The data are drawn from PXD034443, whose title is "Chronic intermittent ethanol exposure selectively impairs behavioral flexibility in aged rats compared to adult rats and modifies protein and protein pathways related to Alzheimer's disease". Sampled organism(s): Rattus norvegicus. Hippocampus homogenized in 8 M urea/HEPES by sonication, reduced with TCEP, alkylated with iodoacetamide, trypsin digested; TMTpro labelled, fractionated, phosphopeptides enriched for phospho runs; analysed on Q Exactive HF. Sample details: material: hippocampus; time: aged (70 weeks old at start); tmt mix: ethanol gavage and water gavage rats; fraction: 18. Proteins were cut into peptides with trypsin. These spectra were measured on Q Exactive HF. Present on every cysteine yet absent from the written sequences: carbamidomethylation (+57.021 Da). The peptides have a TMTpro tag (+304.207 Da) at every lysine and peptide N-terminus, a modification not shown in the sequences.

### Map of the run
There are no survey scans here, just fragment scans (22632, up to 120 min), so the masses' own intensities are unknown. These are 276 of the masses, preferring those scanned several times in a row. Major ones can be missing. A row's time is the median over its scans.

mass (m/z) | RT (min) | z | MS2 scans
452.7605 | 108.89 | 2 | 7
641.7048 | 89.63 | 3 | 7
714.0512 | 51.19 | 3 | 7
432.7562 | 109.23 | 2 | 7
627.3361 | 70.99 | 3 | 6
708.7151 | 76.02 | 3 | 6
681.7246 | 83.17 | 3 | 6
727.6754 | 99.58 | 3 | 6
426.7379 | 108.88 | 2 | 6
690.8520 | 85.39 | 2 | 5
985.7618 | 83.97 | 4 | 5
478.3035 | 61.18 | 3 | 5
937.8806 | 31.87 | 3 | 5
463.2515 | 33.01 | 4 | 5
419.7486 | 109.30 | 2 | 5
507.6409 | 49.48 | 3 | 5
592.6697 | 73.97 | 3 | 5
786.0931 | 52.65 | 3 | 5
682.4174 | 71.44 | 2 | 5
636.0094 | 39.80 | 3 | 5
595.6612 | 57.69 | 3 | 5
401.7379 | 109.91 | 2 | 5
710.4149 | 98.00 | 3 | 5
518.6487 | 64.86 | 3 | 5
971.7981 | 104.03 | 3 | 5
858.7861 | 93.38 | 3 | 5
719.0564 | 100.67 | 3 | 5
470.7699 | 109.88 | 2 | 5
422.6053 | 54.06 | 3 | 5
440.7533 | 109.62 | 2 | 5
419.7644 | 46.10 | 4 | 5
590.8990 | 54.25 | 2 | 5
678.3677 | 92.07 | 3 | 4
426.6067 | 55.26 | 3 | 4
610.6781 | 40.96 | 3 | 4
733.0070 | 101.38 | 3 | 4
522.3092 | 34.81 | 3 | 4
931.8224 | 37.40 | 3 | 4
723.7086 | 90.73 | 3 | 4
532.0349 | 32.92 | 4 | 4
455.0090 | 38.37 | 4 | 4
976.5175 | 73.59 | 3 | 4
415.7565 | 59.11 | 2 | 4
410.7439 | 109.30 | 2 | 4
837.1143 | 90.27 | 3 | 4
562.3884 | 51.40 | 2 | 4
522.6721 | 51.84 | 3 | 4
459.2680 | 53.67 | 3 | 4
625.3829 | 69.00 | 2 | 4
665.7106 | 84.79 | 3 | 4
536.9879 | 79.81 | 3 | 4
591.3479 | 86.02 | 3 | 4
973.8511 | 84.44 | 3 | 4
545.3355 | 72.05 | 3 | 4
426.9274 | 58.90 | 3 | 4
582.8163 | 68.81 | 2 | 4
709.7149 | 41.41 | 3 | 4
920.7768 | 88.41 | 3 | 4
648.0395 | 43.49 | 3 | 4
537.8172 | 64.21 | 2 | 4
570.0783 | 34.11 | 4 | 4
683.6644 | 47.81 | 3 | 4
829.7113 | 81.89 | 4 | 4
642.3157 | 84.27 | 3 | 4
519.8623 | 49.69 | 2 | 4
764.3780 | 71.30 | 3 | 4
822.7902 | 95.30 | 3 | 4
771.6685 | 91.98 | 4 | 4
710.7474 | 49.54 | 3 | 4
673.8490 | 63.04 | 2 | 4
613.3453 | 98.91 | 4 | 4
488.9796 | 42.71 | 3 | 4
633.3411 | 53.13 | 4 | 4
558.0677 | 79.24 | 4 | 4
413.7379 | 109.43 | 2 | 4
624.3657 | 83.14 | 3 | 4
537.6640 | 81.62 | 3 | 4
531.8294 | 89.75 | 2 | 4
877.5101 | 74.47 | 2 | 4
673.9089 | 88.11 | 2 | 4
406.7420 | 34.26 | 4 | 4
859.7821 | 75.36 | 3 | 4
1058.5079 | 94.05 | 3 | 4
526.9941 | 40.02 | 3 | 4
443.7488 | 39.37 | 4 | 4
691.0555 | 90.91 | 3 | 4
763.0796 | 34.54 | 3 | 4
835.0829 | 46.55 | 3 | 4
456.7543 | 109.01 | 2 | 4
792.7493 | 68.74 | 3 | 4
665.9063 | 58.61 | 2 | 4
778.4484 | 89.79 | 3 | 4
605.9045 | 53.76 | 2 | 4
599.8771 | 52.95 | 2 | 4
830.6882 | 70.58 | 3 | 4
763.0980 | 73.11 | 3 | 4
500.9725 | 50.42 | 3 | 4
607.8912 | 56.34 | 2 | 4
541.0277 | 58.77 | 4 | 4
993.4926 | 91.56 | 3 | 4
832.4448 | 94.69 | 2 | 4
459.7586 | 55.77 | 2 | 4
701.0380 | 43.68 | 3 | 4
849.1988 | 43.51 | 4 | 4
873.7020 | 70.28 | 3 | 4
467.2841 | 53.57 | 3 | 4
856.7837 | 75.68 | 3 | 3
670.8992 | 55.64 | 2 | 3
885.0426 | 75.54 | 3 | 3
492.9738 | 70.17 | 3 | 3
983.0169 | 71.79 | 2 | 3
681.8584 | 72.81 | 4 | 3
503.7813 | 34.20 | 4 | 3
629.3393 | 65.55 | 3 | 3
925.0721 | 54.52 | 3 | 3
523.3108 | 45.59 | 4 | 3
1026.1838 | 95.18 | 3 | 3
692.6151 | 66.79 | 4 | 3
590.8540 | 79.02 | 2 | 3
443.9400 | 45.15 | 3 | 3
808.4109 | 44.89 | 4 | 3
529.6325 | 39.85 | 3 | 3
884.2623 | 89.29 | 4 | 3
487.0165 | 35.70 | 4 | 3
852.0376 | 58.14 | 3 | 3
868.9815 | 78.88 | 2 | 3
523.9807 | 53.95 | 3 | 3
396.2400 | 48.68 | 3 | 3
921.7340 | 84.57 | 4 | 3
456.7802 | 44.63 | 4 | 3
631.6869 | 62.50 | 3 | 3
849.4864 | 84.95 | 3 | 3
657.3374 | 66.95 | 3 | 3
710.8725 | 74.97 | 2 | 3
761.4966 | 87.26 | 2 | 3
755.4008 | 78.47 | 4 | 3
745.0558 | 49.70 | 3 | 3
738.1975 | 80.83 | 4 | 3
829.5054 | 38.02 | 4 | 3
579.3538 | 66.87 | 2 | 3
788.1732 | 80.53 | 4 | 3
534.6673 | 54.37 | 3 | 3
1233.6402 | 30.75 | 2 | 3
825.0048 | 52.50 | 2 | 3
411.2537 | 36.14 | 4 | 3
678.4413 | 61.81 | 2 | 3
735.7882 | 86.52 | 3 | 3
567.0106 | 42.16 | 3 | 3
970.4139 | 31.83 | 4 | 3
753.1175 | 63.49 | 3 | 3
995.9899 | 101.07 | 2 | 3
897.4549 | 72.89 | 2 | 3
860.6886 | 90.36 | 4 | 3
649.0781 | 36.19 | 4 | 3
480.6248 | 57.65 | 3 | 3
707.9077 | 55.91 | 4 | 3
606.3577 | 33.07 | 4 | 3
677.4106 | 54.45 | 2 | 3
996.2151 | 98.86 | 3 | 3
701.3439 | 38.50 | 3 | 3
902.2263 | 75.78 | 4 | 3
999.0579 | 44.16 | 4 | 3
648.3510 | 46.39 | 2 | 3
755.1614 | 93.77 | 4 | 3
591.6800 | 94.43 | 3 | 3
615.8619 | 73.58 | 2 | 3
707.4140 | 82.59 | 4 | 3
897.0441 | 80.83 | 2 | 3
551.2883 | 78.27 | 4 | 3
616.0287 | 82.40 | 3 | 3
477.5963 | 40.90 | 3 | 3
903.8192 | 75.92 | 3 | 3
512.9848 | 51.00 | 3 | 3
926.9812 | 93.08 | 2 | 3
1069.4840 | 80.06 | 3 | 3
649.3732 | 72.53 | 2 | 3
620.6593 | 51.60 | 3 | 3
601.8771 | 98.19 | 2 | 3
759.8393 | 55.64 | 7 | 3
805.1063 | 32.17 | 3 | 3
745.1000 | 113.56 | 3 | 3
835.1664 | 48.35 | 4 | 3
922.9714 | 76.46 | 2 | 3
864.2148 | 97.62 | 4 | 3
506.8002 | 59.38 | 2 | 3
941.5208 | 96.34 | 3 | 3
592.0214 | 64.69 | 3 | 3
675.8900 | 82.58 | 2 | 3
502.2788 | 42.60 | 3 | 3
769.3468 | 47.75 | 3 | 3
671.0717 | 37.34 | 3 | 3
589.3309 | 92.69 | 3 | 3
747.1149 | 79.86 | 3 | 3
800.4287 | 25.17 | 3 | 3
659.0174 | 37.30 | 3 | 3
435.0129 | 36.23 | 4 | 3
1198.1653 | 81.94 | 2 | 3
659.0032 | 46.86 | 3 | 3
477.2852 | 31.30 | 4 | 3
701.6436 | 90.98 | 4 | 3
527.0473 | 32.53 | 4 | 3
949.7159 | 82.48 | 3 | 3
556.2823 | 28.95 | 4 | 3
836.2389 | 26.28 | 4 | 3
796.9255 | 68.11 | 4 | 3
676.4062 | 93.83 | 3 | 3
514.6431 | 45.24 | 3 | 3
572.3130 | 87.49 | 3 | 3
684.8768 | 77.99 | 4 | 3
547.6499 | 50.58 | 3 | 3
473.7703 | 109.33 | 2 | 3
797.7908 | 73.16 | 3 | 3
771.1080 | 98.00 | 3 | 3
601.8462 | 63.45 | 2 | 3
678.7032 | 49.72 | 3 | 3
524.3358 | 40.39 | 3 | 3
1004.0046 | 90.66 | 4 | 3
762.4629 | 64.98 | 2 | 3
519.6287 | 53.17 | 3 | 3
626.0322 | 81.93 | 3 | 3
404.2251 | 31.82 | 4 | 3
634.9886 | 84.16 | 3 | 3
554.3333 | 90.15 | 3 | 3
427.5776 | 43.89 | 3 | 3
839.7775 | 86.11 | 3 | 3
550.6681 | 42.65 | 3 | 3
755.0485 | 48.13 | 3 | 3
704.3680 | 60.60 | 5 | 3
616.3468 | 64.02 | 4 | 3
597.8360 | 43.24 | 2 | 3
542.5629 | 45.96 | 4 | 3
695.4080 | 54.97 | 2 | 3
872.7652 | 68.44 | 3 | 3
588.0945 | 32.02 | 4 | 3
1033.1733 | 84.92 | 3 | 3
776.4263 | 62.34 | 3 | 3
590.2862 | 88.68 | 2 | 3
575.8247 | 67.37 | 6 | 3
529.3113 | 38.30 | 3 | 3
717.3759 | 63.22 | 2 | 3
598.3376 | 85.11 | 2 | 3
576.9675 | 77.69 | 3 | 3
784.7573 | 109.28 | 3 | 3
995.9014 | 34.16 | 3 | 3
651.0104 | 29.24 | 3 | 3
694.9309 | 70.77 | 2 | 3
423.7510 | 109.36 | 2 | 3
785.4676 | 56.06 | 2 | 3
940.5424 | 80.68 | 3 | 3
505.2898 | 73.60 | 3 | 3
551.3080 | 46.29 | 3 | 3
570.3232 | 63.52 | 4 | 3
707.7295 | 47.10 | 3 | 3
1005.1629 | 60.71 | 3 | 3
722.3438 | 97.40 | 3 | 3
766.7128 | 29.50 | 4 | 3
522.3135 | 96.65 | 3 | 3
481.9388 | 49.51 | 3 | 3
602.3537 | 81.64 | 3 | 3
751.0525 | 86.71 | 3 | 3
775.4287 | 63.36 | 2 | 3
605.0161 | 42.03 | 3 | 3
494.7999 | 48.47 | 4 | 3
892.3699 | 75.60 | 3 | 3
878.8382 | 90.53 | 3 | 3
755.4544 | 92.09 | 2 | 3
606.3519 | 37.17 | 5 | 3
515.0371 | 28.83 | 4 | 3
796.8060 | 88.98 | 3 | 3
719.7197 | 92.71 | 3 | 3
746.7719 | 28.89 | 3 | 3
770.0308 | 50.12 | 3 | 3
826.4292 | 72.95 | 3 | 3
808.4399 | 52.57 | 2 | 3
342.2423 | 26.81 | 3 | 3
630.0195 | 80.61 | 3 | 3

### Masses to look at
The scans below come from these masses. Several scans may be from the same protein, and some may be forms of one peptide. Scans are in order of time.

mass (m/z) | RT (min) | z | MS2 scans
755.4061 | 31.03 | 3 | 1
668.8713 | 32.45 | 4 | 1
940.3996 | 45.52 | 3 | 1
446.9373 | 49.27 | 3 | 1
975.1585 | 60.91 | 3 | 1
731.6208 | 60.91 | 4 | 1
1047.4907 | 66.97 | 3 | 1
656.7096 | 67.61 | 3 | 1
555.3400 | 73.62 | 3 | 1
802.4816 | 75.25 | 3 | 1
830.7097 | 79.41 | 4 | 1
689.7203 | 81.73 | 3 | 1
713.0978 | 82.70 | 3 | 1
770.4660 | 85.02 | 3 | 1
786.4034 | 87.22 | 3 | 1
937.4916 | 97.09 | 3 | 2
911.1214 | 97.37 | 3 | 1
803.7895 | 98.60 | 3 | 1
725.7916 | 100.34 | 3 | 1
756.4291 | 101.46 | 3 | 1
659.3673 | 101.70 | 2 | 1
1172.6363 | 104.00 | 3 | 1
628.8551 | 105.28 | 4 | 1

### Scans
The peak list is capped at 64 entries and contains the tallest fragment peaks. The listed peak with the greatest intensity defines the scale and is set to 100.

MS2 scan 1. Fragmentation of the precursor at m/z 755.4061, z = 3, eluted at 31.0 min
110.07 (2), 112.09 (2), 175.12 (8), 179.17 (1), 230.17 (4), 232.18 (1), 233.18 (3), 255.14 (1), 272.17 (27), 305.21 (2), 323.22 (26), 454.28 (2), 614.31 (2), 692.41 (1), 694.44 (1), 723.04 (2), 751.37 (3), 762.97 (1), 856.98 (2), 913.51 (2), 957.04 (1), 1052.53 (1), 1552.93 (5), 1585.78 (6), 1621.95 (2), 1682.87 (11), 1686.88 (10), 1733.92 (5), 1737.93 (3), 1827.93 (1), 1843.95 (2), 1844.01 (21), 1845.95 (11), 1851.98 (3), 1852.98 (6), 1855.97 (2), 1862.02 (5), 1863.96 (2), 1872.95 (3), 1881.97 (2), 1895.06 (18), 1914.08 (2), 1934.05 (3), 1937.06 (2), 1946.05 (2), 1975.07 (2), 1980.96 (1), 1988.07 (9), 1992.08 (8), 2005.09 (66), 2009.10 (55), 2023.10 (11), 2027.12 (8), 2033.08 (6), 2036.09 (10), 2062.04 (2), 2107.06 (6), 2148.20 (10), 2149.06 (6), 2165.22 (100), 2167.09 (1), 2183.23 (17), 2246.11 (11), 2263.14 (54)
Annotation: no assignments
Proposed peptides: not identified

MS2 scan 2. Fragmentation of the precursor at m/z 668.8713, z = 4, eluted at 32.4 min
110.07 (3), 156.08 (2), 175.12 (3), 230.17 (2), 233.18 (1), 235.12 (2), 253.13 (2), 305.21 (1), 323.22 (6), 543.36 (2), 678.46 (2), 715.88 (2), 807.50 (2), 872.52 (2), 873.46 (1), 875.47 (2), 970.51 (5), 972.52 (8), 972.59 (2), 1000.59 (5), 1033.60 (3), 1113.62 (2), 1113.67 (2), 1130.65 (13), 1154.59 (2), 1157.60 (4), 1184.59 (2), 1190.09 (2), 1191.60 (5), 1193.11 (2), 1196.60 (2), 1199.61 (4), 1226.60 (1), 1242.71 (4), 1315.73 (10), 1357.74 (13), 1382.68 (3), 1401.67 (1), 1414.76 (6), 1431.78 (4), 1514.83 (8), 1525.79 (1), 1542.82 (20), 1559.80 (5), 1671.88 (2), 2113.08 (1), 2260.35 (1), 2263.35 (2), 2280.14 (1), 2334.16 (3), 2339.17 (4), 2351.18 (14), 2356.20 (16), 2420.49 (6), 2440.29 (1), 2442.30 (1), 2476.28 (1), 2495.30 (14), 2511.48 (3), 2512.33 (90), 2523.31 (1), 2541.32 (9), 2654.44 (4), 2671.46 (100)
Annotation:
- 175.12: y1
- 305.21: tag ion
- 543.36: b2-NH3
- 678.46: y3
- 715.88: y10 2+
- 807.50: y4
- 872.52: b5
- 972.59: a6
- 1000.59: b6
- 1033.60: y6
- 1113.62: y7-NH3
- 1113.67: b7
- 1130.65: y7
- 1242.71: b8
- 1315.73: y9
- 1357.74: b9
- 1414.76: b10
- 1514.83: a11
- 1525.79: b11-NH3
- 1542.82: b11
- 1559.80: y11
- 2113.08: y16
Proposed peptides: {"RVPSQQIEDGQPPEEAKR": "99%"}
Protein: Ankyrin 3 (Ank3, A0ABK0M8U1)

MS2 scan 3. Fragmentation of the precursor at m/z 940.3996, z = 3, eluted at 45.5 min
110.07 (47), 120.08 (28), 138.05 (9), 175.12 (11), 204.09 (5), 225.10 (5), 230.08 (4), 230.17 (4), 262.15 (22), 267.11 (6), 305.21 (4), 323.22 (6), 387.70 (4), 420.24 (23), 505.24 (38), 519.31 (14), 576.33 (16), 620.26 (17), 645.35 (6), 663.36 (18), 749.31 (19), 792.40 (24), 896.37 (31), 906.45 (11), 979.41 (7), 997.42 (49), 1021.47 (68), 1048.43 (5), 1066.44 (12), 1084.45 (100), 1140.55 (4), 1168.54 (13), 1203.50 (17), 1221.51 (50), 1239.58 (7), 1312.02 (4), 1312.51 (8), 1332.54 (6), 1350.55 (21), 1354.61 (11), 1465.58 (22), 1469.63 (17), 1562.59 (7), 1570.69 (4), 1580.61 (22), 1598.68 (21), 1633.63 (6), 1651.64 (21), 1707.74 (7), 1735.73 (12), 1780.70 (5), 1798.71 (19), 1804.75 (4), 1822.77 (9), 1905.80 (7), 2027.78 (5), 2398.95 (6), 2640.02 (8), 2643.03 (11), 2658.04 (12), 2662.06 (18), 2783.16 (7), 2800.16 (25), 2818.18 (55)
Annotation:
- 110.07: immonium H
- 120.08: immonium F
- 175.12: y1
- 225.10: internal-HS
- 230.08: internal-ND
- 262.15: y2
- 267.11: internal-EH
- 305.21: tag ion
- 420.24: b1
- 505.24: y4
- 519.31: b2
- 576.33: b3
- 620.26: y5
- 645.35: b4-H2O
- 663.36: b4
- 749.31: y6
- 792.40: b5
- 896.37: y7
- 906.45: b6
- 979.41: y8-H2O
- 997.42: y8
- 1021.47: b7
- 1066.44: y9-H2O
- 1084.45: y9
- 1140.55: a8
- 1168.54: b8
- 1203.50: y10-H2O
- 1221.51: y10
- 1239.58: b9
- 1332.54: y11-H2O
- 1350.55: y11
- 1354.61: b10
- 1465.58: y12
- 1469.63: b11
- 1562.59: y13-H2O
- 1570.69: a12
- 1580.61: y13
- 1598.68: b12
- 1633.63: y14-H2O
- 1651.64: y14
- 1707.74: a13
- 1735.73: b13
- 1780.70: y15-H2O
- 1798.71: y15
- 1804.75: b14-H2O
- 1822.77: b14
- 1905.80: b15-H2O
- 2027.78: y17
Proposed peptides: {"DVGSENDFADDEHSTFEDNESR": "99%"}
Protein: Sodium channel protein type 1 subunit alpha (Scn1a, P04774)

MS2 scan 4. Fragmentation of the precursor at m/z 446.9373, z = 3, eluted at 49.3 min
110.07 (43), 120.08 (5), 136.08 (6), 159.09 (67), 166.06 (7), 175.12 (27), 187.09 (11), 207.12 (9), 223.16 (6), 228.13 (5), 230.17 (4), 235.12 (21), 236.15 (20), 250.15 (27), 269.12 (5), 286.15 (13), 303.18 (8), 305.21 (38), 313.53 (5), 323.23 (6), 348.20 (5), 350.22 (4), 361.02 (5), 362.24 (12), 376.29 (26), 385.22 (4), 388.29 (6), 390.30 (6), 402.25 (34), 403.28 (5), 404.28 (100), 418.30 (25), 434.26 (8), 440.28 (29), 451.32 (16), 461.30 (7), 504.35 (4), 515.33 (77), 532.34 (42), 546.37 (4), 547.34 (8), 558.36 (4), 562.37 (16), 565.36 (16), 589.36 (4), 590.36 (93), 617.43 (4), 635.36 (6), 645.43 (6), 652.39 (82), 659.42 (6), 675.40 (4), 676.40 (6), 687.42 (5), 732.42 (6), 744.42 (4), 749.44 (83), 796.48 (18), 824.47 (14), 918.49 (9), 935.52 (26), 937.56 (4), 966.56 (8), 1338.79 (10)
Annotation:
- 110.07: immonium H
- 159.09: immonium W
- 175.12: y1
- 207.12: internal-PH-CO
- 228.13: internal-VQ
- 235.12: internal-PH
- 286.15: y2-NH3
- 303.18: y2
- 305.21: tag ion
- 348.20: internal-PHL
- 350.22: internal-HLV
- 376.29: a1
- 385.22: y3-NH3
- 402.25: y3
- 404.28: b1
- 515.33: y4
- 562.37: a2
- 590.36: b2
- 635.36: y5-NH3
- 652.39: y5
- 659.42: a3
- 687.42: b3
- 732.42: y6-NH3
- 749.44: y6
- 796.48: a4
- 824.47: b4
- 918.49: y7-NH3
- 935.52: y7
- 937.56: b5
- 1338.79: p
Proposed peptides: {"VWPHLVQR": "99%"}
Protein: FAD-dependent oxidoreductase domain-containing protein 1 (Foxred1, A6JYJ8)

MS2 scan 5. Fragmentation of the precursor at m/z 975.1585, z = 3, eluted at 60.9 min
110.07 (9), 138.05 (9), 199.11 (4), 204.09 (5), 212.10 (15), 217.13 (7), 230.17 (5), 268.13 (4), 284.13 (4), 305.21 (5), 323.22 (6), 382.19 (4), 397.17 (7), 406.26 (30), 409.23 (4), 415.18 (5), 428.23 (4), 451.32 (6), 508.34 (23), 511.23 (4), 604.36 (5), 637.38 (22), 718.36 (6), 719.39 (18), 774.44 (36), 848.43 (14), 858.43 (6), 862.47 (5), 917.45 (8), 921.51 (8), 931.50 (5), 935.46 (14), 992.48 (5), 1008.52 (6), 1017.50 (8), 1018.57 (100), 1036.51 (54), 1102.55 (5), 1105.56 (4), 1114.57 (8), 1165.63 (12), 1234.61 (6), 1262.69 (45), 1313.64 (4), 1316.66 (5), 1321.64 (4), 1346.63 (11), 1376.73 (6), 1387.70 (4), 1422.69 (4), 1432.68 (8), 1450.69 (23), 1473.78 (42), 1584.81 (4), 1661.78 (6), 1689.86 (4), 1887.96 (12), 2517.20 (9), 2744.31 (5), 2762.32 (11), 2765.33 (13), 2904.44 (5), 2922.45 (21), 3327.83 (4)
Annotation:
- 110.07: immonium H
- 199.11: internal-PT
- 212.10: internal-PN
- 305.21: tag ion
- 382.19: internal-PFH
- 406.26: b1
- 415.18: internal-ESTP
- 451.32: y1
- 508.34: y2
- 511.23: internal-PFHE
- 604.36: b3
- 637.38: y3
- 719.39: b4
- 774.44: y4
- 848.43: b5
- 917.45: b6-H2O
- 921.51: y5
- 935.46: b6
- 1008.52: a7
- 1018.57: y6
- 1036.51: b7
- 1165.63: y7
- 1234.61: b9
- 1262.69: y8
- 1321.64: b10
- 1376.73: y9
- 1422.69: a11
- 1432.68: b11-H2O
- 1450.69: b11
- 1473.78: y10
- 1584.81: y11-H2O
- 1661.78: b13
- 1689.86: y12
- 1887.96: y14
Proposed peptides: {"TPTDESTPTSEPNPFPFHEGK": "99%"}
Protein: Ankyrin 3 (Ank3, A0ABK0M8U1)

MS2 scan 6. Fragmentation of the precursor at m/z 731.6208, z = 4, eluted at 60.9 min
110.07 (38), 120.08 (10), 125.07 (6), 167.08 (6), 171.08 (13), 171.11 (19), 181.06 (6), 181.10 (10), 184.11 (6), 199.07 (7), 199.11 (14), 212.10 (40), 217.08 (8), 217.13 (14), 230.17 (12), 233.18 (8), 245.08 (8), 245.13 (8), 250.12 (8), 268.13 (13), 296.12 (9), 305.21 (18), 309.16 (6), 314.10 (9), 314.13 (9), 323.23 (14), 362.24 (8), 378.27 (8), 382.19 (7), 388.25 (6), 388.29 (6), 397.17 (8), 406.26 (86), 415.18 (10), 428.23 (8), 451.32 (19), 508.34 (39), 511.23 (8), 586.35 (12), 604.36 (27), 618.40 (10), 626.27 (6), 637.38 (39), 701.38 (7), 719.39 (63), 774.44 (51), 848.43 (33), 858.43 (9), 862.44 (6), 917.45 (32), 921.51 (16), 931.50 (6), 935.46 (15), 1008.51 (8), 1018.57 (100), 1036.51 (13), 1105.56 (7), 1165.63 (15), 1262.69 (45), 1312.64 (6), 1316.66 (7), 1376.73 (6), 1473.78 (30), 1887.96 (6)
The same neutral mass as scan 5, in a different charge state and at about the same time. Recurring here: that scan's y4, y5, y6, y7, y8, y9, y10 and y14.
Annotation:
- 110.07: immonium H
- 120.08: immonium F
- 171.11: internal-PT-CO
- 181.10: internal-PT-H2O
- 184.11: internal-PN-CO
- 199.07: internal-TD-H2O
- 199.11: internal-PT
- 212.10: internal-PN
- 217.08: internal-TD
- 217.13: internal-PF-CO
- 245.08: internal-DE
- 245.13: internal-PF
- 296.12: internal-PTD-H2O
- 305.21: tag ion
- 309.16: internal-PNP
- 314.13: internal-PTD
- 378.27: a1
- 382.19: internal-PFH
- 406.26: b1
- 415.18: internal-ESTP
- 451.32: y1
- 508.34: y2
- 511.23: internal-PFHE
- 586.35: b3-H2O
- 604.36: b3
- 626.27: internal-PTSEPN
- 637.38: y3
- 701.38: b4-H2O
- 719.39: b4
- 774.44: y4
- 848.43: b5
- 917.45: b6-H2O
- 921.51: y5
- 935.46: b6
- 1008.51: a7
- 1018.57: y6
- 1036.51: b7
- 1165.63: y7
- 1262.69: y8
- 1376.73: y9
- 1473.78: y10
- 1887.96: y14
Proposed peptides: {"TPTDESTPTSEPNPFPFHEGK": "99%"}
Protein: Ankyrin 3 (Ank3, A0ABK0M8U1)

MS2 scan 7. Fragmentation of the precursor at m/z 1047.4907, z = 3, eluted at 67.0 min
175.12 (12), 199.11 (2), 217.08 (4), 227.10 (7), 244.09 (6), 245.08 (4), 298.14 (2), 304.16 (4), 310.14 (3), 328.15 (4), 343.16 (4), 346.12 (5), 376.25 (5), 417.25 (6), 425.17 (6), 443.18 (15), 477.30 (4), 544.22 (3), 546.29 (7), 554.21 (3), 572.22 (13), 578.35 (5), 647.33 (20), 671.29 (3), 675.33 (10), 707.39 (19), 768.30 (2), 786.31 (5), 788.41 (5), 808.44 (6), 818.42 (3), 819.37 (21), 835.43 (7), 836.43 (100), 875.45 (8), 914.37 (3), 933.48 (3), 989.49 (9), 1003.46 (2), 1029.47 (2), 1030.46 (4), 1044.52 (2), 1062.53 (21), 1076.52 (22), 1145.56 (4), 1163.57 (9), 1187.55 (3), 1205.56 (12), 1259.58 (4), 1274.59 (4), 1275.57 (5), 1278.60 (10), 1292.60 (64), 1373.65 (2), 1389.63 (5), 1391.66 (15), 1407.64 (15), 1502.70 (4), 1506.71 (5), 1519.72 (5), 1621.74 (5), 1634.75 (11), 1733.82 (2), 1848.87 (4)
Annotation:
- 175.12: y1
- 199.11: internal-EP-CO
- 217.08: internal-TD
- 227.10: internal-EP
- 244.09: internal-DQ
- 245.08: internal-DE
- 304.16: y2
- 310.14: internal-PET-H2O
- 328.15: internal-PET
- 343.16: internal-VDQ
- 346.12: internal-ETD
- 376.25: b1
- 417.25: y3
- 443.18: internal-PETD
- 477.30: b2
- 546.29: y4
- 572.22: internal-PETDE
- 578.35: b3
- 671.29: internal-PETDEV
- 675.33: y5
- 707.39: b4
- 788.41: y6
- 808.44: a5
- 818.42: b5-H2O
- 836.43: b5
- 875.45: y7
- 933.48: b6
- 989.49: y8
- 1044.52: b7-H2O
- 1062.53: b7
- 1076.52: y9
- 1145.56: b8-H2O
- 1163.57: b8
- 1187.55: y10-H2O
- 1205.56: y10
- 1274.59: y11-H2O
- 1275.57: y11-NH3
- 1278.60: b9
- 1292.60: y11
- 1373.65: y12-H2O
- 1389.63: b10-H2O
- 1391.66: y12
- 1407.64: b10
- 1502.70: y13-NH3
- 1506.71: b11
- 1519.72: y13
- 1621.74: b12
- 1634.75: y14
- 1733.82: y15
- 1848.87: b14
Proposed peptides: {"ATTEEPETDEVDQVSESNSIEELER": "99%"}
Protein: STE20-like serine/threonine-protein kinase (Slk, O08815)

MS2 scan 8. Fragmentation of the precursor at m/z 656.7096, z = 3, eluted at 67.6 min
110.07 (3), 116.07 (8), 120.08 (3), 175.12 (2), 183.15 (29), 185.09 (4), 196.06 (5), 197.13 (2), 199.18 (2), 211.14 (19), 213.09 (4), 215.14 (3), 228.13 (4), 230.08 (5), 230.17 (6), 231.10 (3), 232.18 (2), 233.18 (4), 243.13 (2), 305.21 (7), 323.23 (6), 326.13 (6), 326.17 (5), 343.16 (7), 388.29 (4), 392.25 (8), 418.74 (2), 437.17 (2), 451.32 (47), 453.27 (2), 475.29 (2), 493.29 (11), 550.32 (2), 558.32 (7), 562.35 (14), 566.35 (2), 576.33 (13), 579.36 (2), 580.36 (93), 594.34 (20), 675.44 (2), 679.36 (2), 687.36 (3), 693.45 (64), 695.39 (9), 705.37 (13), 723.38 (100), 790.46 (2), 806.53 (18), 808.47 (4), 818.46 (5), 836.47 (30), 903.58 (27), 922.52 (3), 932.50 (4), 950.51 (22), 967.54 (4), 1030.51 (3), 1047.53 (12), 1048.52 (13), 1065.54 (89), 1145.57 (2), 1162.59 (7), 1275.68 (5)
Annotation:
- 183.15: internal-PL-CO
- 185.09: internal-DP-CO
- 211.14: internal-PL
- 213.09: internal-DP
- 215.14: internal-EL-CO
- 228.13: internal-LN
- 230.08: internal-ND
- 231.10: internal-TE
- 243.13: internal-EL
- 305.21: tag ion
- 326.17: internal-DPL
- 343.16: internal-LND
- 392.25: b1
- 451.32: y1
- 453.27: internal-PLIE
- 475.29: b2-H2O
- 493.29: b2
- 558.32: y7-NH3 2+
- 562.35: y2-H2O
- 566.35: a3
- 576.33: b3-H2O
- 580.36: y2
- 594.34: b3
- 675.44: y3-H2O
- 693.45: y3
- 695.39: a4
- 705.37: b4-H2O
- 723.38: b4
- 806.53: y4
- 808.47: a5
- 818.46: b5-H2O
- 836.47: b5
- 903.58: y5
- 922.52: a6
- 932.50: b6-H2O
- 950.51: b6
- 1047.53: b7-H2O
- 1048.52: b7-NH3
- 1065.54: b7
- 1145.57: b8-NH3
- 1162.59: b8
- 1275.68: b9
Proposed peptides: {"STTELNDPLIEK": "99%"}
Protein: LIM domain 7 (Lmo7, A0ABK0LP56)

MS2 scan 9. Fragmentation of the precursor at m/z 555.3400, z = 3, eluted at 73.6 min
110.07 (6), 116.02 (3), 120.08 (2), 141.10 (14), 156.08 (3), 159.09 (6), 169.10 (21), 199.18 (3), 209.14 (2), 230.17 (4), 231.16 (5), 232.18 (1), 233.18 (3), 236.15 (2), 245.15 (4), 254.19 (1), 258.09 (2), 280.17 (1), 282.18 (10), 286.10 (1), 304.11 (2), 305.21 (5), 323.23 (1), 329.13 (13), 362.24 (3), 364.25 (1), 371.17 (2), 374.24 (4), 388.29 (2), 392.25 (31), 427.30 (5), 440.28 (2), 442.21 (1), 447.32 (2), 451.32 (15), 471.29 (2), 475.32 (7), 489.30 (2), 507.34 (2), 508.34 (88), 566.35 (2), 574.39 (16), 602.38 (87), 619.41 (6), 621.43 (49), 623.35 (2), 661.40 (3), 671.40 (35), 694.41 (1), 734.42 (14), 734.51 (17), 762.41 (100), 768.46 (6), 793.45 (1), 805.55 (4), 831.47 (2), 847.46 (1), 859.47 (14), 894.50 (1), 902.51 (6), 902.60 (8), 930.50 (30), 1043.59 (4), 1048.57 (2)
Annotation:
- 141.10: internal-PA-CO
- 169.10: internal-PA
- 258.09: internal-CP
- 282.18: internal-PAL
- 305.21: tag ion
- 329.13: internal-CPA
- 364.25: a1
- 371.17: internal-PIC
- 392.25: b1
- 442.21: internal-ICPA
- 451.32: y1
- 471.29: b2-H2O
- 489.30: b2
- 508.34: y2
- 574.39: a3
- 602.38: b3
- 621.43: y3
- 734.42: a4
- 734.51: y4
- 762.41: b4
- 805.55: y5
- 831.47: a5
- 859.47: b5
- 902.51: a6
- 902.60: y6
- 930.50: b6
- 1043.59: b7
Proposed peptides: {"SPICPALLGK": "99%"}
Protein: NAD-dependent protein deacylase sirtuin-5, mitochondrial (Sirt5, Q68FX9)

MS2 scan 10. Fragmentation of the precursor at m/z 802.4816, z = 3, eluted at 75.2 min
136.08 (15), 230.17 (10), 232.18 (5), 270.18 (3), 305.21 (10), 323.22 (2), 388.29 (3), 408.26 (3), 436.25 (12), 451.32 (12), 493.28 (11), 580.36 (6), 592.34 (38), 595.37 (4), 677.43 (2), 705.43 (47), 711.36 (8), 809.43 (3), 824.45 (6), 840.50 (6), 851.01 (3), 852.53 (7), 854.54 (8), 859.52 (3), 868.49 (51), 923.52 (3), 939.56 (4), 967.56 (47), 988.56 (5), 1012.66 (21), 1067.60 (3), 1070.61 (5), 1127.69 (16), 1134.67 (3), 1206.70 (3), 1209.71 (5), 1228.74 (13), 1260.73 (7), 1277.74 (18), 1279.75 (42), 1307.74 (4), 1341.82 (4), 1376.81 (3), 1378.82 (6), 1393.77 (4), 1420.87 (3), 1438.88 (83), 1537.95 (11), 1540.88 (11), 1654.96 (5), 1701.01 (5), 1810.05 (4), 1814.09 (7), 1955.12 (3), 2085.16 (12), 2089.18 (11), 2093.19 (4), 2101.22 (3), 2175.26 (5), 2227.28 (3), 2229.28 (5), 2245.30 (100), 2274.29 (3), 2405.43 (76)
Annotation:
- 136.08: immonium Y
- 270.18: internal-GVI
- 305.21: tag ion
- 408.26: a1
- 436.25: b1
- 451.32: y1
- 493.28: b2
- 580.36: y2
- 592.34: b3
- 677.43: a4
- 705.43: b4
- 840.50: a5
- 851.01: y9 2+
- 859.52: internal-PLTDK
- 868.49: b5
- 939.56: a6
- 967.56: b6
- 988.56: internal-PLTDKE
- 1012.66: y3
- 1127.69: y4
- 1228.74: y5
- 1260.73: b9-H2O
- 1341.82: y6
- 1393.77: b10
- 1420.87: y7-H2O
- 1438.88: y7
- 1537.95: y8
- 1701.01: y9
- 1814.09: y10
- 1955.12: b12
- 2405.43: p
Proposed peptides: {"MGVIYVPLTDKEK": "99%"}
Protein: Protein-L-isoaspartate(D-aspartate) O-methyltransferase (Pcmt1, P22062)

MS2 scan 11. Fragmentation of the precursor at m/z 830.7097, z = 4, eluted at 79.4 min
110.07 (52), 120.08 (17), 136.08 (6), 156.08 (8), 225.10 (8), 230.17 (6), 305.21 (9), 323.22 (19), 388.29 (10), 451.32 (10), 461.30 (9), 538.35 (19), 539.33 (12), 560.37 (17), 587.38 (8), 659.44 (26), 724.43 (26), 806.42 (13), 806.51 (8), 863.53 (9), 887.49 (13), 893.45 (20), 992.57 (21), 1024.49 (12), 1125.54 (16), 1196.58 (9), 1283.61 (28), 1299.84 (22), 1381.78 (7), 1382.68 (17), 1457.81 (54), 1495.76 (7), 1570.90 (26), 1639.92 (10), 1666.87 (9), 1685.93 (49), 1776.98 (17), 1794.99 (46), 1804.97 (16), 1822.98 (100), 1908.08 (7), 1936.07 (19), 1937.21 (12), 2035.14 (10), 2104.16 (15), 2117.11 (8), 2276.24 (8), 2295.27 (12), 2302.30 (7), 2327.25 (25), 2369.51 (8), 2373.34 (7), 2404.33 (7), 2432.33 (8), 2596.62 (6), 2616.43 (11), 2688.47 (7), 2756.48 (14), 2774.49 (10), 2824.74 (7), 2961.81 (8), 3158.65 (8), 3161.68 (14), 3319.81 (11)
Annotation: no assignments
Proposed peptides: none found

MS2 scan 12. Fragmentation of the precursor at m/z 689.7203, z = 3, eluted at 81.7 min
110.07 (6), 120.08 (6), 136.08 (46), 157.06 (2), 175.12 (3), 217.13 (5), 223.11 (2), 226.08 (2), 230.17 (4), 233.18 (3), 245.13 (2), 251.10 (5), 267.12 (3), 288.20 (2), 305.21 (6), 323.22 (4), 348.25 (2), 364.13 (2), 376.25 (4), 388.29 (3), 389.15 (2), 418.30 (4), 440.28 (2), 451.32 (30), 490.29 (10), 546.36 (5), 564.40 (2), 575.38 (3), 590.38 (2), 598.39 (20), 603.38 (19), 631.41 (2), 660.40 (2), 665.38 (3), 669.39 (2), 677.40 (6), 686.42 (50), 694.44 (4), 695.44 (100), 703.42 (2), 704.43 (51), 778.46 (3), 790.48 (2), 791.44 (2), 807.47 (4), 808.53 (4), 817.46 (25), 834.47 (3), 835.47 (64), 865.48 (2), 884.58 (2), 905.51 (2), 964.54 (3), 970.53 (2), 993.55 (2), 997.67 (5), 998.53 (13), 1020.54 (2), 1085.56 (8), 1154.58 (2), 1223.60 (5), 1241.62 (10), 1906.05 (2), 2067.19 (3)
Annotation:
- 120.08: immonium F
- 136.08: immonium Y
- 217.13: internal-PF-CO
- 223.11: internal-YS-CO
- 245.13: internal-PF
- 251.10: internal-YS
- 305.21: tag ion
- 348.25: a1
- 376.25: b1
- 451.32: y1
- 490.29: b2
- 575.38: a3
- 598.39: y2
- 603.38: b3
- 686.42: b4-H2O
- 695.44: y3
- 704.43: b4
- 807.47: a5
- 808.53: y4
- 817.46: b5-H2O
- 835.47: b5
- 970.53: a6
- 998.53: b6
- 1085.56: b7
- 1154.58: b8-H2O
- 1241.62: b9-H2O
Proposed peptides: {"ANITMYSSSLPFK": "99%"}
Protein: Ankyrin 3 (Ank3, A0ABK0M8U1)

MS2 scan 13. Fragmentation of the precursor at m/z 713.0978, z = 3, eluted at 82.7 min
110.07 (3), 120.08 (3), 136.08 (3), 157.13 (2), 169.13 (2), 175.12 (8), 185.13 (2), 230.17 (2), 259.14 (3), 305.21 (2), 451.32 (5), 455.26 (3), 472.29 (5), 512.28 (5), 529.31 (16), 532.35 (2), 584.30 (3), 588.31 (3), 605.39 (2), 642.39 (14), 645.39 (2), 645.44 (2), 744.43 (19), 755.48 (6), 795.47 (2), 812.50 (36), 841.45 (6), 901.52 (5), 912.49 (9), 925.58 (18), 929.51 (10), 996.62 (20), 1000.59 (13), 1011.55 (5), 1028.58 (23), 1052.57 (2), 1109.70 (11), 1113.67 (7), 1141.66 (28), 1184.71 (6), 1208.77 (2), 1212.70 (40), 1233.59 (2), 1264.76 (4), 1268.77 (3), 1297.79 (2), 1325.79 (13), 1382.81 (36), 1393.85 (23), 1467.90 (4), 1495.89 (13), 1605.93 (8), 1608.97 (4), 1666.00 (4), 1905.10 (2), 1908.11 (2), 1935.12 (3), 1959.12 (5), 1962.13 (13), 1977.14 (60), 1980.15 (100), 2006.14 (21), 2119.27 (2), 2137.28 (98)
Annotation: no assignments
Proposed peptides: none found

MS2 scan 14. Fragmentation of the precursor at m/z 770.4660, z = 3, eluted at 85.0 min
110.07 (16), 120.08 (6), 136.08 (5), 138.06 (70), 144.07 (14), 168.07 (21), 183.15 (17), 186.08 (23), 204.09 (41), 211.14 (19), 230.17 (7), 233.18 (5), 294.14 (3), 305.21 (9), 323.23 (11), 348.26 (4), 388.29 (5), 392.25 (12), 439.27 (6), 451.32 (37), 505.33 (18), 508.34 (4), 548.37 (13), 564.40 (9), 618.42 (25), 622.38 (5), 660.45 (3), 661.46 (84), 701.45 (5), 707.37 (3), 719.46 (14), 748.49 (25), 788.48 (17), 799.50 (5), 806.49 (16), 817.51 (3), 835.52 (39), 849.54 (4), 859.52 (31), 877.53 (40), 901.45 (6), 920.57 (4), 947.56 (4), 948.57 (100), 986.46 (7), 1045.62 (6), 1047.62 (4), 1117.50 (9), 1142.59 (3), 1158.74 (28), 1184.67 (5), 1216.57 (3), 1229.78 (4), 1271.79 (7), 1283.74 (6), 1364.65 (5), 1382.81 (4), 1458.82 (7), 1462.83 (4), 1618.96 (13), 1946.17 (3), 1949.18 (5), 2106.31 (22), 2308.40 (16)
Annotation:
- 138.06: HexNAc fragment
- 144.07: HexNAc fragment
- 168.07: HexNAc-2H2O
- 183.15: internal-PL-CO
- 186.08: HexNAc-H2O
- 204.09: HexNAc
- 211.14: internal-PL
- 305.21: tag ion
- 392.25: b1
- 451.32: y1
- 505.33: b2
- 564.40: y2
- 618.42: b3
- 661.46: y3
- 701.45: b4-H2O
- 719.46: b4
- 748.49: y4
- 788.48: b5-H2O
- 806.49: b5
- 817.51: y5-H2O
- 835.52: y5
- 849.54: a6
- 859.52: b6-H2O
- 877.53: b6
- 920.57: a7
- 948.57: b7
- 1045.62: b8
- 1158.74: y8
- 1229.78: y9
- 1271.79: b10
- 2106.31: Y0
Proposed peptides: {"SIITSAAPLISSPLK plus O-linked sugar of composition HexNAc1 (+203.079 Da), site not determined": "90%"}
Protein: Ankyrin 3 (Ank3, A0ABK0M8U1)

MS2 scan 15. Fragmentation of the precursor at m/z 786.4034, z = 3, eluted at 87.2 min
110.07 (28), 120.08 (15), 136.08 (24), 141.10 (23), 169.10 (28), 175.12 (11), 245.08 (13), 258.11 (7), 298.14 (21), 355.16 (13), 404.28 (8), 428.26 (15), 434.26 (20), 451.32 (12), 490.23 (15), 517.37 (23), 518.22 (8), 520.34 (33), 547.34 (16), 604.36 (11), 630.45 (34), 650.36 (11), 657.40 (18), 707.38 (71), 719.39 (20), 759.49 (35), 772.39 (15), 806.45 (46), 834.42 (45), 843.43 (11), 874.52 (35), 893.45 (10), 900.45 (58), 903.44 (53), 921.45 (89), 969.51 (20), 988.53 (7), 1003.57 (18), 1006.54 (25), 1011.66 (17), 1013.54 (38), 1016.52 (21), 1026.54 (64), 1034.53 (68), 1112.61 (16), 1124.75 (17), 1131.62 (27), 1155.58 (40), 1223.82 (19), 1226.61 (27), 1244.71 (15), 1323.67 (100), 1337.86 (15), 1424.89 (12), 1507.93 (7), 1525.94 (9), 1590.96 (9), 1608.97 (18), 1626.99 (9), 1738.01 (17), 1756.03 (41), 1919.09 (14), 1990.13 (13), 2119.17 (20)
Annotation:
- 120.08: immonium F
- 136.08: immonium Y
- 141.10: internal-PA-CO
- 169.10: internal-PA
- 175.12: y1
- 258.11: internal-AEG
- 298.14: internal-PAE
- 355.16: internal-PAEG
- 434.26: b1
- 518.22: internal-PAEGY
- 547.34: b2
- 604.36: b3
- 650.36: y6
- 707.38: y7
- 719.39: b4
- 806.45: y8
- 834.42: b5
- 893.45: a6
- 903.44: b6-H2O
- 921.45: b6
- 969.51: y9
- 1006.54: a7
- 1016.52: b7-H2O
- 1026.54: y10
- 1034.53: b7
- 1155.58: y11
- 1226.61: y12
- 1323.67: y13
Proposed peptides: {"ELGDDSLPAEGYVGFSLGAR": "99%"}
Protein: Ankyrin 3 (Ank3, A0ABK0M8U1)

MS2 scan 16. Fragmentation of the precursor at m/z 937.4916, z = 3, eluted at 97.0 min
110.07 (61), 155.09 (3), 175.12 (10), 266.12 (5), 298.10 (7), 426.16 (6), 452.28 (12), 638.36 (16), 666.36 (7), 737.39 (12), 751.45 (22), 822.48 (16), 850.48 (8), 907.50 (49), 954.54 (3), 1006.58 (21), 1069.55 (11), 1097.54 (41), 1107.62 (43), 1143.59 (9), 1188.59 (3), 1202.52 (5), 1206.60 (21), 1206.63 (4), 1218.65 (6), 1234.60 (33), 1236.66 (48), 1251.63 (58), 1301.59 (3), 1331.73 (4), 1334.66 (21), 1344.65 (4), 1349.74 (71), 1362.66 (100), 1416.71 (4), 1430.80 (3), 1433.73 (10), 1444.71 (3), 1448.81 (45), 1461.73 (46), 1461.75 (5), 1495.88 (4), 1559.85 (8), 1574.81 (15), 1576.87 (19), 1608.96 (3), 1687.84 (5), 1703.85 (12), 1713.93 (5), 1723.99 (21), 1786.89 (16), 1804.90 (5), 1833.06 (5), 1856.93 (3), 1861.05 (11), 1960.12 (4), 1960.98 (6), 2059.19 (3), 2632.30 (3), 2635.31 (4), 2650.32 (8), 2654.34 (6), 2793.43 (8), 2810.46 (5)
Annotation:
- 110.07: immonium H
- 175.12: y1
- 266.12: internal-HQ
- 298.10: internal-CH
- 426.16: internal-CHQ
- 452.28: b1
- 638.36: b2
- 666.36: y5
- 737.39: y6
- 751.45: b3
- 822.48: b4
- 850.48: y7
- 907.50: y8
- 1006.58: y9
- 1069.55: a6
- 1097.54: b6
- 1107.62: y10
- 1206.60: a7
- 1218.65: y11-H2O
- 1234.60: b7
- 1236.66: y11
- 1331.73: y12-H2O
- 1334.66: a8
- 1344.65: b8-H2O
- 1349.74: y12
- 1362.66: b8
- 1430.80: y13-H2O
- 1433.73: a9
- 1444.71: b9-NH3
- 1448.81: y13
- 1461.73: b9
- 1559.85: y14-NH3
- 1574.81: b10
- 1576.87: y14
- 1703.85: b11
- 1713.93: y15
- 1786.89: b12-H2O
- 1804.90: b12
- 1856.93: y16-NH3
- 1960.98: b14
- 2810.46: p
Proposed peptides: {"FWLADCHQVLETVGLASQLYR": "99%"}
Protein: Ankyrin 3 (Ank3, A0ABK0M8U1)

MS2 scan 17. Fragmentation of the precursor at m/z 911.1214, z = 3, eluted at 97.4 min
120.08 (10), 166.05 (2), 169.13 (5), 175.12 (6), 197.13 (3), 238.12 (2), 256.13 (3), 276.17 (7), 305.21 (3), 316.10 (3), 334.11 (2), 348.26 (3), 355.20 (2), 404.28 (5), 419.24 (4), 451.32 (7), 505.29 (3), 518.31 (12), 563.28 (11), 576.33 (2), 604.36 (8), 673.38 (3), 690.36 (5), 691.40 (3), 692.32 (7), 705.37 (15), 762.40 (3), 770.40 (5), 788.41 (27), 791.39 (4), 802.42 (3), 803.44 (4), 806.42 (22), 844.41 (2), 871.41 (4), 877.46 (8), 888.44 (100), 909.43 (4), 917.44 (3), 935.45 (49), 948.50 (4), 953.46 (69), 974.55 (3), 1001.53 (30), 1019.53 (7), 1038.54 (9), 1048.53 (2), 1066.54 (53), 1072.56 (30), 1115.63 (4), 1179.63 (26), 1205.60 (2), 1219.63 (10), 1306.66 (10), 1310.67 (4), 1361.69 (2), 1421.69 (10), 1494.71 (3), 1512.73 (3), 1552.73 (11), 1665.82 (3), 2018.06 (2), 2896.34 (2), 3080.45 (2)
Annotation:
- 120.08: immonium F
- 169.13: internal-PV-CO
- 175.12: y1
- 197.13: internal-PV
- 276.17: y2
- 305.21: tag ion
- 316.10: internal-MDS-H2O
- 334.11: internal-MDS
- 404.28: b1
- 563.28: y5
- 576.33: b3
- 692.32: y6
- 705.37: b4
- 788.41: b5-H2O
- 791.39: y7
- 806.42: b5
- 871.41: y8-NH3
- 888.44: y8
- 935.45: b6-H2O
- 953.46: b6
- 1001.53: y9
- 1038.54: a7
- 1048.53: b7-H2O
- 1066.54: b7
- 1072.56: y10
- 1115.63: b8-CH4SO
- 1179.63: b8
- 1219.63: y11
- 1306.66: y12
- 1310.67: b9
- 1361.69: b10-CH4SO
- 1421.69: y13
- 1494.71: b11-H2O
- 1512.73: b11
- 1552.73: y14
- 1665.82: y15
Proposed peptides: {"VDGETM(ox)IIMDSFALPVEGTETR": "99%"}
Protein: COP9 signalosome complex subunit 5 (Cops5, F7EUU4)

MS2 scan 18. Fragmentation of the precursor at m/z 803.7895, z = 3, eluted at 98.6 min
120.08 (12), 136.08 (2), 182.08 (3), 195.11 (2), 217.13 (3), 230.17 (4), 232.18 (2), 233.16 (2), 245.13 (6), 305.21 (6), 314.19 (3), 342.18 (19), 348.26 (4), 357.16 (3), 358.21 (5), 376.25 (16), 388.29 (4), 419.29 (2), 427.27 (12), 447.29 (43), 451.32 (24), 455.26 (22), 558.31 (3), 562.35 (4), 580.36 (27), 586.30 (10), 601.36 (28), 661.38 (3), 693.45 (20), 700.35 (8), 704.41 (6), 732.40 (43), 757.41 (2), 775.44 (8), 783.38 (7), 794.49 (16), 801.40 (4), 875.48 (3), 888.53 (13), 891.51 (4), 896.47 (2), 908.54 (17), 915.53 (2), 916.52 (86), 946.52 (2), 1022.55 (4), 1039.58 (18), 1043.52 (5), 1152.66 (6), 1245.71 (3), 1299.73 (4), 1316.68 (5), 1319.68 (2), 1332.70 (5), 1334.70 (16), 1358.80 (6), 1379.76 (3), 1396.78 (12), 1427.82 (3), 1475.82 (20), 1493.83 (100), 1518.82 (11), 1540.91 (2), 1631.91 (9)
Annotation:
- 120.08: immonium F
- 195.11: internal-PP
- 217.13: internal-PF-CO
- 245.13: internal-PF
- 305.21: tag ion
- 342.18: internal-PPF
- 348.26: a1
- 357.16: internal-APGM
- 358.21: internal-PFI
- 376.25: b1
- 419.29: a2
- 447.29: b2
- 451.32: y1
- 455.26: internal-IPPF
- 562.35: y2-H2O
- 580.36: y2
- 586.30: internal-PPFIM
- 601.36: b4
- 693.45: y3
- 700.35: internal-PPFIMN
- 704.41: a5
- 732.40: b5
- 794.49: y4
- 888.53: a7
- 891.51: y5-NH3
- 908.54: y5
- 916.52: b7
- 1022.55: y6-NH3
- 1039.58: y6
- 1152.66: y7
- 1299.73: y8
- 1379.76: y9-NH3
- 1396.78: y9
- 1475.82: y10-H2O
- 1493.83: y10
Proposed peptides: {"AAPGMAIPPFIMNTLEK": "99%"}
Protein: Sideroflexin-1 (Sfxn1, Q63965)

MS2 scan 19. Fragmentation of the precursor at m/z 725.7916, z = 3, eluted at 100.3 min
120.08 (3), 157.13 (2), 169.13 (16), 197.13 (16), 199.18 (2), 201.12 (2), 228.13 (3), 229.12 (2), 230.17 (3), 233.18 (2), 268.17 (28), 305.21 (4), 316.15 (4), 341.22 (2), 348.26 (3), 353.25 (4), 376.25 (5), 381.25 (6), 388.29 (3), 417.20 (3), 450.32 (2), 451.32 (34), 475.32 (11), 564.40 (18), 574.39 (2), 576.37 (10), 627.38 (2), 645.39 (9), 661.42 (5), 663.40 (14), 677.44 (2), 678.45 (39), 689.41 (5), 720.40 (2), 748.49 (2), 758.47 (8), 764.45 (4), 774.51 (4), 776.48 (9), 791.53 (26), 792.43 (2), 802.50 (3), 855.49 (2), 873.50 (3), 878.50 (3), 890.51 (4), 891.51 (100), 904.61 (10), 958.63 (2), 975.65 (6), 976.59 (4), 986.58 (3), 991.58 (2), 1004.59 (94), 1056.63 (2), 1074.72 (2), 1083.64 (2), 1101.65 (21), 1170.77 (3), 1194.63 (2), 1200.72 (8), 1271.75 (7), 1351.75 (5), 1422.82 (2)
Annotation:
- 169.13: internal-PV-CO
- 197.13: internal-PV
- 201.12: internal-VT
- 228.13: internal-IN
- 229.12: internal-LD
- 268.17: internal-PVA
- 305.21: tag ion
- 316.15: internal-SLD
- 341.22: internal-IIN
- 348.26: a1
- 376.25: b1
- 381.25: internal-LPVA
- 417.20: internal-TSLD
- 451.32: y1
- 475.32: b2
- 564.40: y2
- 576.37: b3
- 645.39: b4-H2O
- 661.42: y3-NH3
- 663.40: b4
- 678.45: y3
- 748.49: a5
- 758.47: b5-H2O
- 774.51: y4-NH3
- 776.48: b5
- 791.53: y4
- 873.50: b6-H2O
- 891.51: b6
- 904.61: y5
- 958.63: y6-NH3
- 975.65: y6
- 976.59: a7
- 986.58: b7-H2O
- 1004.59: b7
- 1074.72: y7
- 1083.64: b8-H2O
- 1101.65: b8
- 1200.72: b9
- 1271.75: b10
Proposed peptides: {"AVTSLDLPVAIINLK": "99%"}
Protein: tRNA 4-demethylwyosine synthase (AdoMet-dependent) (Tyw1, A0ABZ3NNP0)

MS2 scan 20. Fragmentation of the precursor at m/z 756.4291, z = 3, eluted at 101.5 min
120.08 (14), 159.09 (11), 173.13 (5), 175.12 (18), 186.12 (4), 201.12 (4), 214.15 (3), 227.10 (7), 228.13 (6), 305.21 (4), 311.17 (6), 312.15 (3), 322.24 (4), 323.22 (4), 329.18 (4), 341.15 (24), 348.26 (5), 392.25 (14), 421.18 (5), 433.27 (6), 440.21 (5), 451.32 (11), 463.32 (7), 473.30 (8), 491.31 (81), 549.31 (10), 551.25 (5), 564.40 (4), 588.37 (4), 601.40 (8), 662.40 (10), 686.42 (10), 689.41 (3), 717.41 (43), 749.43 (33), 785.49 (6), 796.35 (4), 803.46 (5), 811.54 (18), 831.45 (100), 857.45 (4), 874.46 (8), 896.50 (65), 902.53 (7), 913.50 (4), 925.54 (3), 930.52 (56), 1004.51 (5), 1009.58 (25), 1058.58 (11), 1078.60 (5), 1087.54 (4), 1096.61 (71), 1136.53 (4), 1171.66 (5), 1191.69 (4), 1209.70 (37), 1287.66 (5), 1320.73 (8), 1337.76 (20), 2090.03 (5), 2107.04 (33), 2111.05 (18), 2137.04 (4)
Annotation:
- 120.08: immonium F
- 173.13: internal-LS-CO
- 175.12: y1
- 201.12: internal-LS
- 227.10: internal-PE
- 228.13: internal-VQ
- 305.21: tag ion
- 311.17: internal-QLS-H2O
- 329.18: internal-QLS
- 341.15: internal-PEN
- 392.25: b1
- 440.21: internal-VPEN
- 463.32: a2
- 473.30: b2-H2O
- 491.31: b2
- 549.31: y4
- 588.37: b3
- 662.40: y5
- 689.41: a4
- 717.41: b4
- 749.43: y6
- 803.46: a5
- 831.45: b5
- 896.50: y7
- 902.53: a6
- 913.50: b6-NH3
- 930.52: b6
- 1009.58: y8
- 1058.58: b7
- 1078.60: y9-H2O
- 1096.61: y9
- 1171.66: b8
- 1191.69: y10-H2O
- 1209.70: y10
- 1320.73: y11-NH3
- 1337.76: y11
Proposed peptides: {"SVPENVQLSLFSINFLR": "99%"}
Protein: FAD-dependent oxidoreductase domain-containing protein 1 (Foxred1, A6JYJ8)

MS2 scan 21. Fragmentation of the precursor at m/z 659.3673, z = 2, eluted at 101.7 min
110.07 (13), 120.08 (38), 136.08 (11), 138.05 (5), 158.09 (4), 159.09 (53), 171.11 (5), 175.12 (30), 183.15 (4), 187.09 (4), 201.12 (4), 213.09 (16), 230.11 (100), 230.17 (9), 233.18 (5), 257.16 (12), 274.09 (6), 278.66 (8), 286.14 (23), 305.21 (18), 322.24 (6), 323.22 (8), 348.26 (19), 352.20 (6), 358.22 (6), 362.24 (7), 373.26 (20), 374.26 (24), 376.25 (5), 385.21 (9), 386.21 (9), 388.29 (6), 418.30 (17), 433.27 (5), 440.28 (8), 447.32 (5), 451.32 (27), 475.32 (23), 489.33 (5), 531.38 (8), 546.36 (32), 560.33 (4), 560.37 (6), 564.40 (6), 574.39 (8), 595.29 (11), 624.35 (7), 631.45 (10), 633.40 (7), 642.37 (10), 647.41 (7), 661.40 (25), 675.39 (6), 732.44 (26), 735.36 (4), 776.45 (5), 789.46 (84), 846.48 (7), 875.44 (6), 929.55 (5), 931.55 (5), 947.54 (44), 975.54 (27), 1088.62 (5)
Annotation:
- 159.09: immonium W
- 213.09: y2-NH3
- 230.11: y2
- 305.21: tag ion
- 362.24: b1
- 447.32: a2
- 475.32: b2
- 633.40: a3
- 661.40: b3
- 732.44: b4
- 789.46: b5
- 947.54: a6
- 975.54: b6
- 1088.62: b7
Proposed peptides: {"GLWAGWIPN": "99%"}
Protein: Mitochondrial uncoupling protein 4 (Slc25a27, Q9EPH5)

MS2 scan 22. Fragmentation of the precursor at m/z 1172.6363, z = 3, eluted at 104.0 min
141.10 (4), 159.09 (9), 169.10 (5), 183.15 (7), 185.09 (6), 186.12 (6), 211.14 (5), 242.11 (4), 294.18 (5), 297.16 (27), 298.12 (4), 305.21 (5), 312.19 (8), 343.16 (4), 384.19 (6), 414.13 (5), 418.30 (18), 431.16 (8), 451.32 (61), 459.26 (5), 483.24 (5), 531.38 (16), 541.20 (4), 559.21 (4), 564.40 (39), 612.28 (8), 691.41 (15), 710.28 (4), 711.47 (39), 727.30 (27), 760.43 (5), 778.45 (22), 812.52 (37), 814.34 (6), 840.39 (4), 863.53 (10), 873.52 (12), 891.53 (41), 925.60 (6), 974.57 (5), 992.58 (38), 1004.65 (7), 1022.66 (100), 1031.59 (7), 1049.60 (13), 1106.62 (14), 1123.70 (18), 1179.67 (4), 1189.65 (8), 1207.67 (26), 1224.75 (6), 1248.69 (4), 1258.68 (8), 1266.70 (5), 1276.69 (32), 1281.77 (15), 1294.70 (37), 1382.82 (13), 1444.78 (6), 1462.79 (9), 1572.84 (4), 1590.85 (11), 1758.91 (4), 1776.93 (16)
Annotation:
- 141.10: internal-PA-CO
- 159.09: immonium W
- 169.10: internal-PA
- 183.15: internal-PL-CO
- 185.09: internal-SP
- 211.14: internal-PL
- 294.18: internal-TPL-H2O
- 297.16: internal-PAQ
- 305.21: tag ion
- 312.19: internal-TPL
- 343.16: internal-GTSP
- 384.19: internal-SPAQ
- 418.30: b1
- 431.16: internal-WED
- 451.32: y1
- 459.26: internal-PLTF
- 483.24: internal-PAQW
- 531.38: b2
- 559.21: internal-QWED
- 564.40: y2
- 612.28: internal-PAQWE
- 691.41: b3
- 711.47: y3
- 727.30: internal-PAQWED
- 760.43: b4-H2O
- 778.45: b4
- 812.52: y4
- 863.53: a5
- 873.52: b5-H2O
- 891.53: b5
- 925.60: y5
- 974.57: b6-H2O
- 992.58: b6
- 1004.65: y6-H2O
- 1022.66: y6
- 1031.59: b7-H2O
- 1049.60: b7
- 1106.62: b8
- 1123.70: y7
- 1179.67: a9
- 1189.65: b9-H2O
- 1207.67: b9
- 1224.75: y8
- 1266.70: a10
- 1276.69: b10-H2O
- 1281.77: y9
- 1294.70: b10
- 1382.82: y10
- 1444.78: b12-H2O
- 1462.79: b12
- 1572.84: b13-H2O
- 1590.85: b13
- 1758.91: b14-H2O
- 1776.93: b14
Proposed peptides: {"LLCSITGGTSPAQWEDITGTTPLTFIK": "99%"}
Protein: Ankyrin 3 (Ank3, A0ABK0M8U1)

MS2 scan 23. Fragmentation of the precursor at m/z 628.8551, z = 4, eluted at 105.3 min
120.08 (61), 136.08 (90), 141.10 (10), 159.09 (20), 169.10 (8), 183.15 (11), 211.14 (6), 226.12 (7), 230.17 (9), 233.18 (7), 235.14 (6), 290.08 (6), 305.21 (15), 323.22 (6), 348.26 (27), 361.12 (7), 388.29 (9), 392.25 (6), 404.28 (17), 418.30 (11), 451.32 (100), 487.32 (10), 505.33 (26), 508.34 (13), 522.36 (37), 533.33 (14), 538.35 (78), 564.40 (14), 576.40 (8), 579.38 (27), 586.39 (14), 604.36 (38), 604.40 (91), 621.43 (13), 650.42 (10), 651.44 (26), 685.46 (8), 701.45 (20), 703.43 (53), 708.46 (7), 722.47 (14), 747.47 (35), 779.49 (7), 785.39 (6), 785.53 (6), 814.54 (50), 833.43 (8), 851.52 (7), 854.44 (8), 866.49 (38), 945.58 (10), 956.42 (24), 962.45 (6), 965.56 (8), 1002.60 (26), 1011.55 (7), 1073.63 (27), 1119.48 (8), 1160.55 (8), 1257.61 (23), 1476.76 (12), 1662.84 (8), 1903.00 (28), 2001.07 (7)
Annotation:
- 305.21: tag ion
- 361.12: internal-CEA
- 404.28: b1
- 451.32: y1
- 487.32: b2-H2O
- 505.33: b2
- 538.35: y2
- 576.40: a3
- 586.39: b3-H2O
- 604.40: b3
- 651.44: y3
- 701.45: b4
- 722.47: y4
- 814.54: b5
- 851.52: y5
- 945.58: b6
- 1002.60: b7
- 1011.55: y6
- 1073.63: b8
Proposed peptides: {"VTVPLMGAISDLCEALSK": "99%"}
Protein: Ubiquitin carboxyl-terminal hydrolase 4 (Usp4, B2GUZ1)

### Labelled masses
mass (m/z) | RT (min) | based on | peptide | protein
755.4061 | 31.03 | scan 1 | unassigned | -
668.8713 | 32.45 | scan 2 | RVPSQQIEDGQPPEEAKR | Ank3
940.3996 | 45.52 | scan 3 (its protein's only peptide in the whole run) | DVGSENDFADDEHSTFEDNESR | Scn1a (rests on one peptide)
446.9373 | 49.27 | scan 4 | VWPHLVQR | Foxred1
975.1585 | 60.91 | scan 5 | TPTDESTPTSEPNPFPFHEGK | Ank3
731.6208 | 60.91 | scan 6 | TPTDESTPTSEPNPFPFHEGK | Ank3
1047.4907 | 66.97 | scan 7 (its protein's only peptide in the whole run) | ATTEEPETDEVDQVSESNSIEELER | Slk (rests on one peptide)
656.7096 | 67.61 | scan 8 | STTELNDPLIEK | Lmo7
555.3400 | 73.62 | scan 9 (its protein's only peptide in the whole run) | SPICPALLGK | Sirt5 (rests on one peptide)
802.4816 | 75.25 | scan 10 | MGVIYVPLTDKEK | Pcmt1
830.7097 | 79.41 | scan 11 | unassigned | -
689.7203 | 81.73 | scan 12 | ANITMYSSSLPFK | Ank3
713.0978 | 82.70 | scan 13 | unassigned | -
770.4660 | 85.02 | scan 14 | SIITSAAPLISSPLK and O-linked sugar of composition HexNAc1 (+203.079 Da), position not fixed by the fragments | Ank3
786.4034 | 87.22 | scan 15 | ELGDDSLPAEGYVGFSLGAR | Ank3
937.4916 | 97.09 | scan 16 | FWLADCHQVLETVGLASQLYR | Ank3
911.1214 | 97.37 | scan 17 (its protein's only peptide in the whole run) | VDGETM(ox)IIMDSFALPVEGTETR | Cops5 (rests on one peptide)
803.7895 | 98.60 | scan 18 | AAPGMAIPPFIMNTLEK | Sfxn1
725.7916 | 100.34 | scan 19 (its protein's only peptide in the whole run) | AVTSLDLPVAIINLK | Tyw1 (rests on one peptide)
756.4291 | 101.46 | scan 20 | SVPENVQLSLFSINFLR | Foxred1
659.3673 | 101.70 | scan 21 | GLWAGWIPN | Slc25a27
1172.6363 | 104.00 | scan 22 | LLCSITGGTSPAQWEDITGTTPLTFIK | Ank3
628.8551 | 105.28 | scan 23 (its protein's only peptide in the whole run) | VTVPLMGAISDLCEALSK | Usp4 (rests on one peptide)

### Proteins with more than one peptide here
- Scans 2, 5, 6, 12, 14, 15, 16 and 22: 7 peptides of Ankyrin 3 (Ank3, A0ABK0M8U1). These scans cover residues 853-872, 1205-1231, 1244-1264, 1610-1637, 2630-2647 and 3525-3545 of its 4292 residues.
- Scans 4 and 20: 2 peptides of FAD-dependent oxidoreductase domain-containing protein 1 (Foxred1, A6JYJ8). These scans cover residues 121-137 and 388-395 of its 487 residues.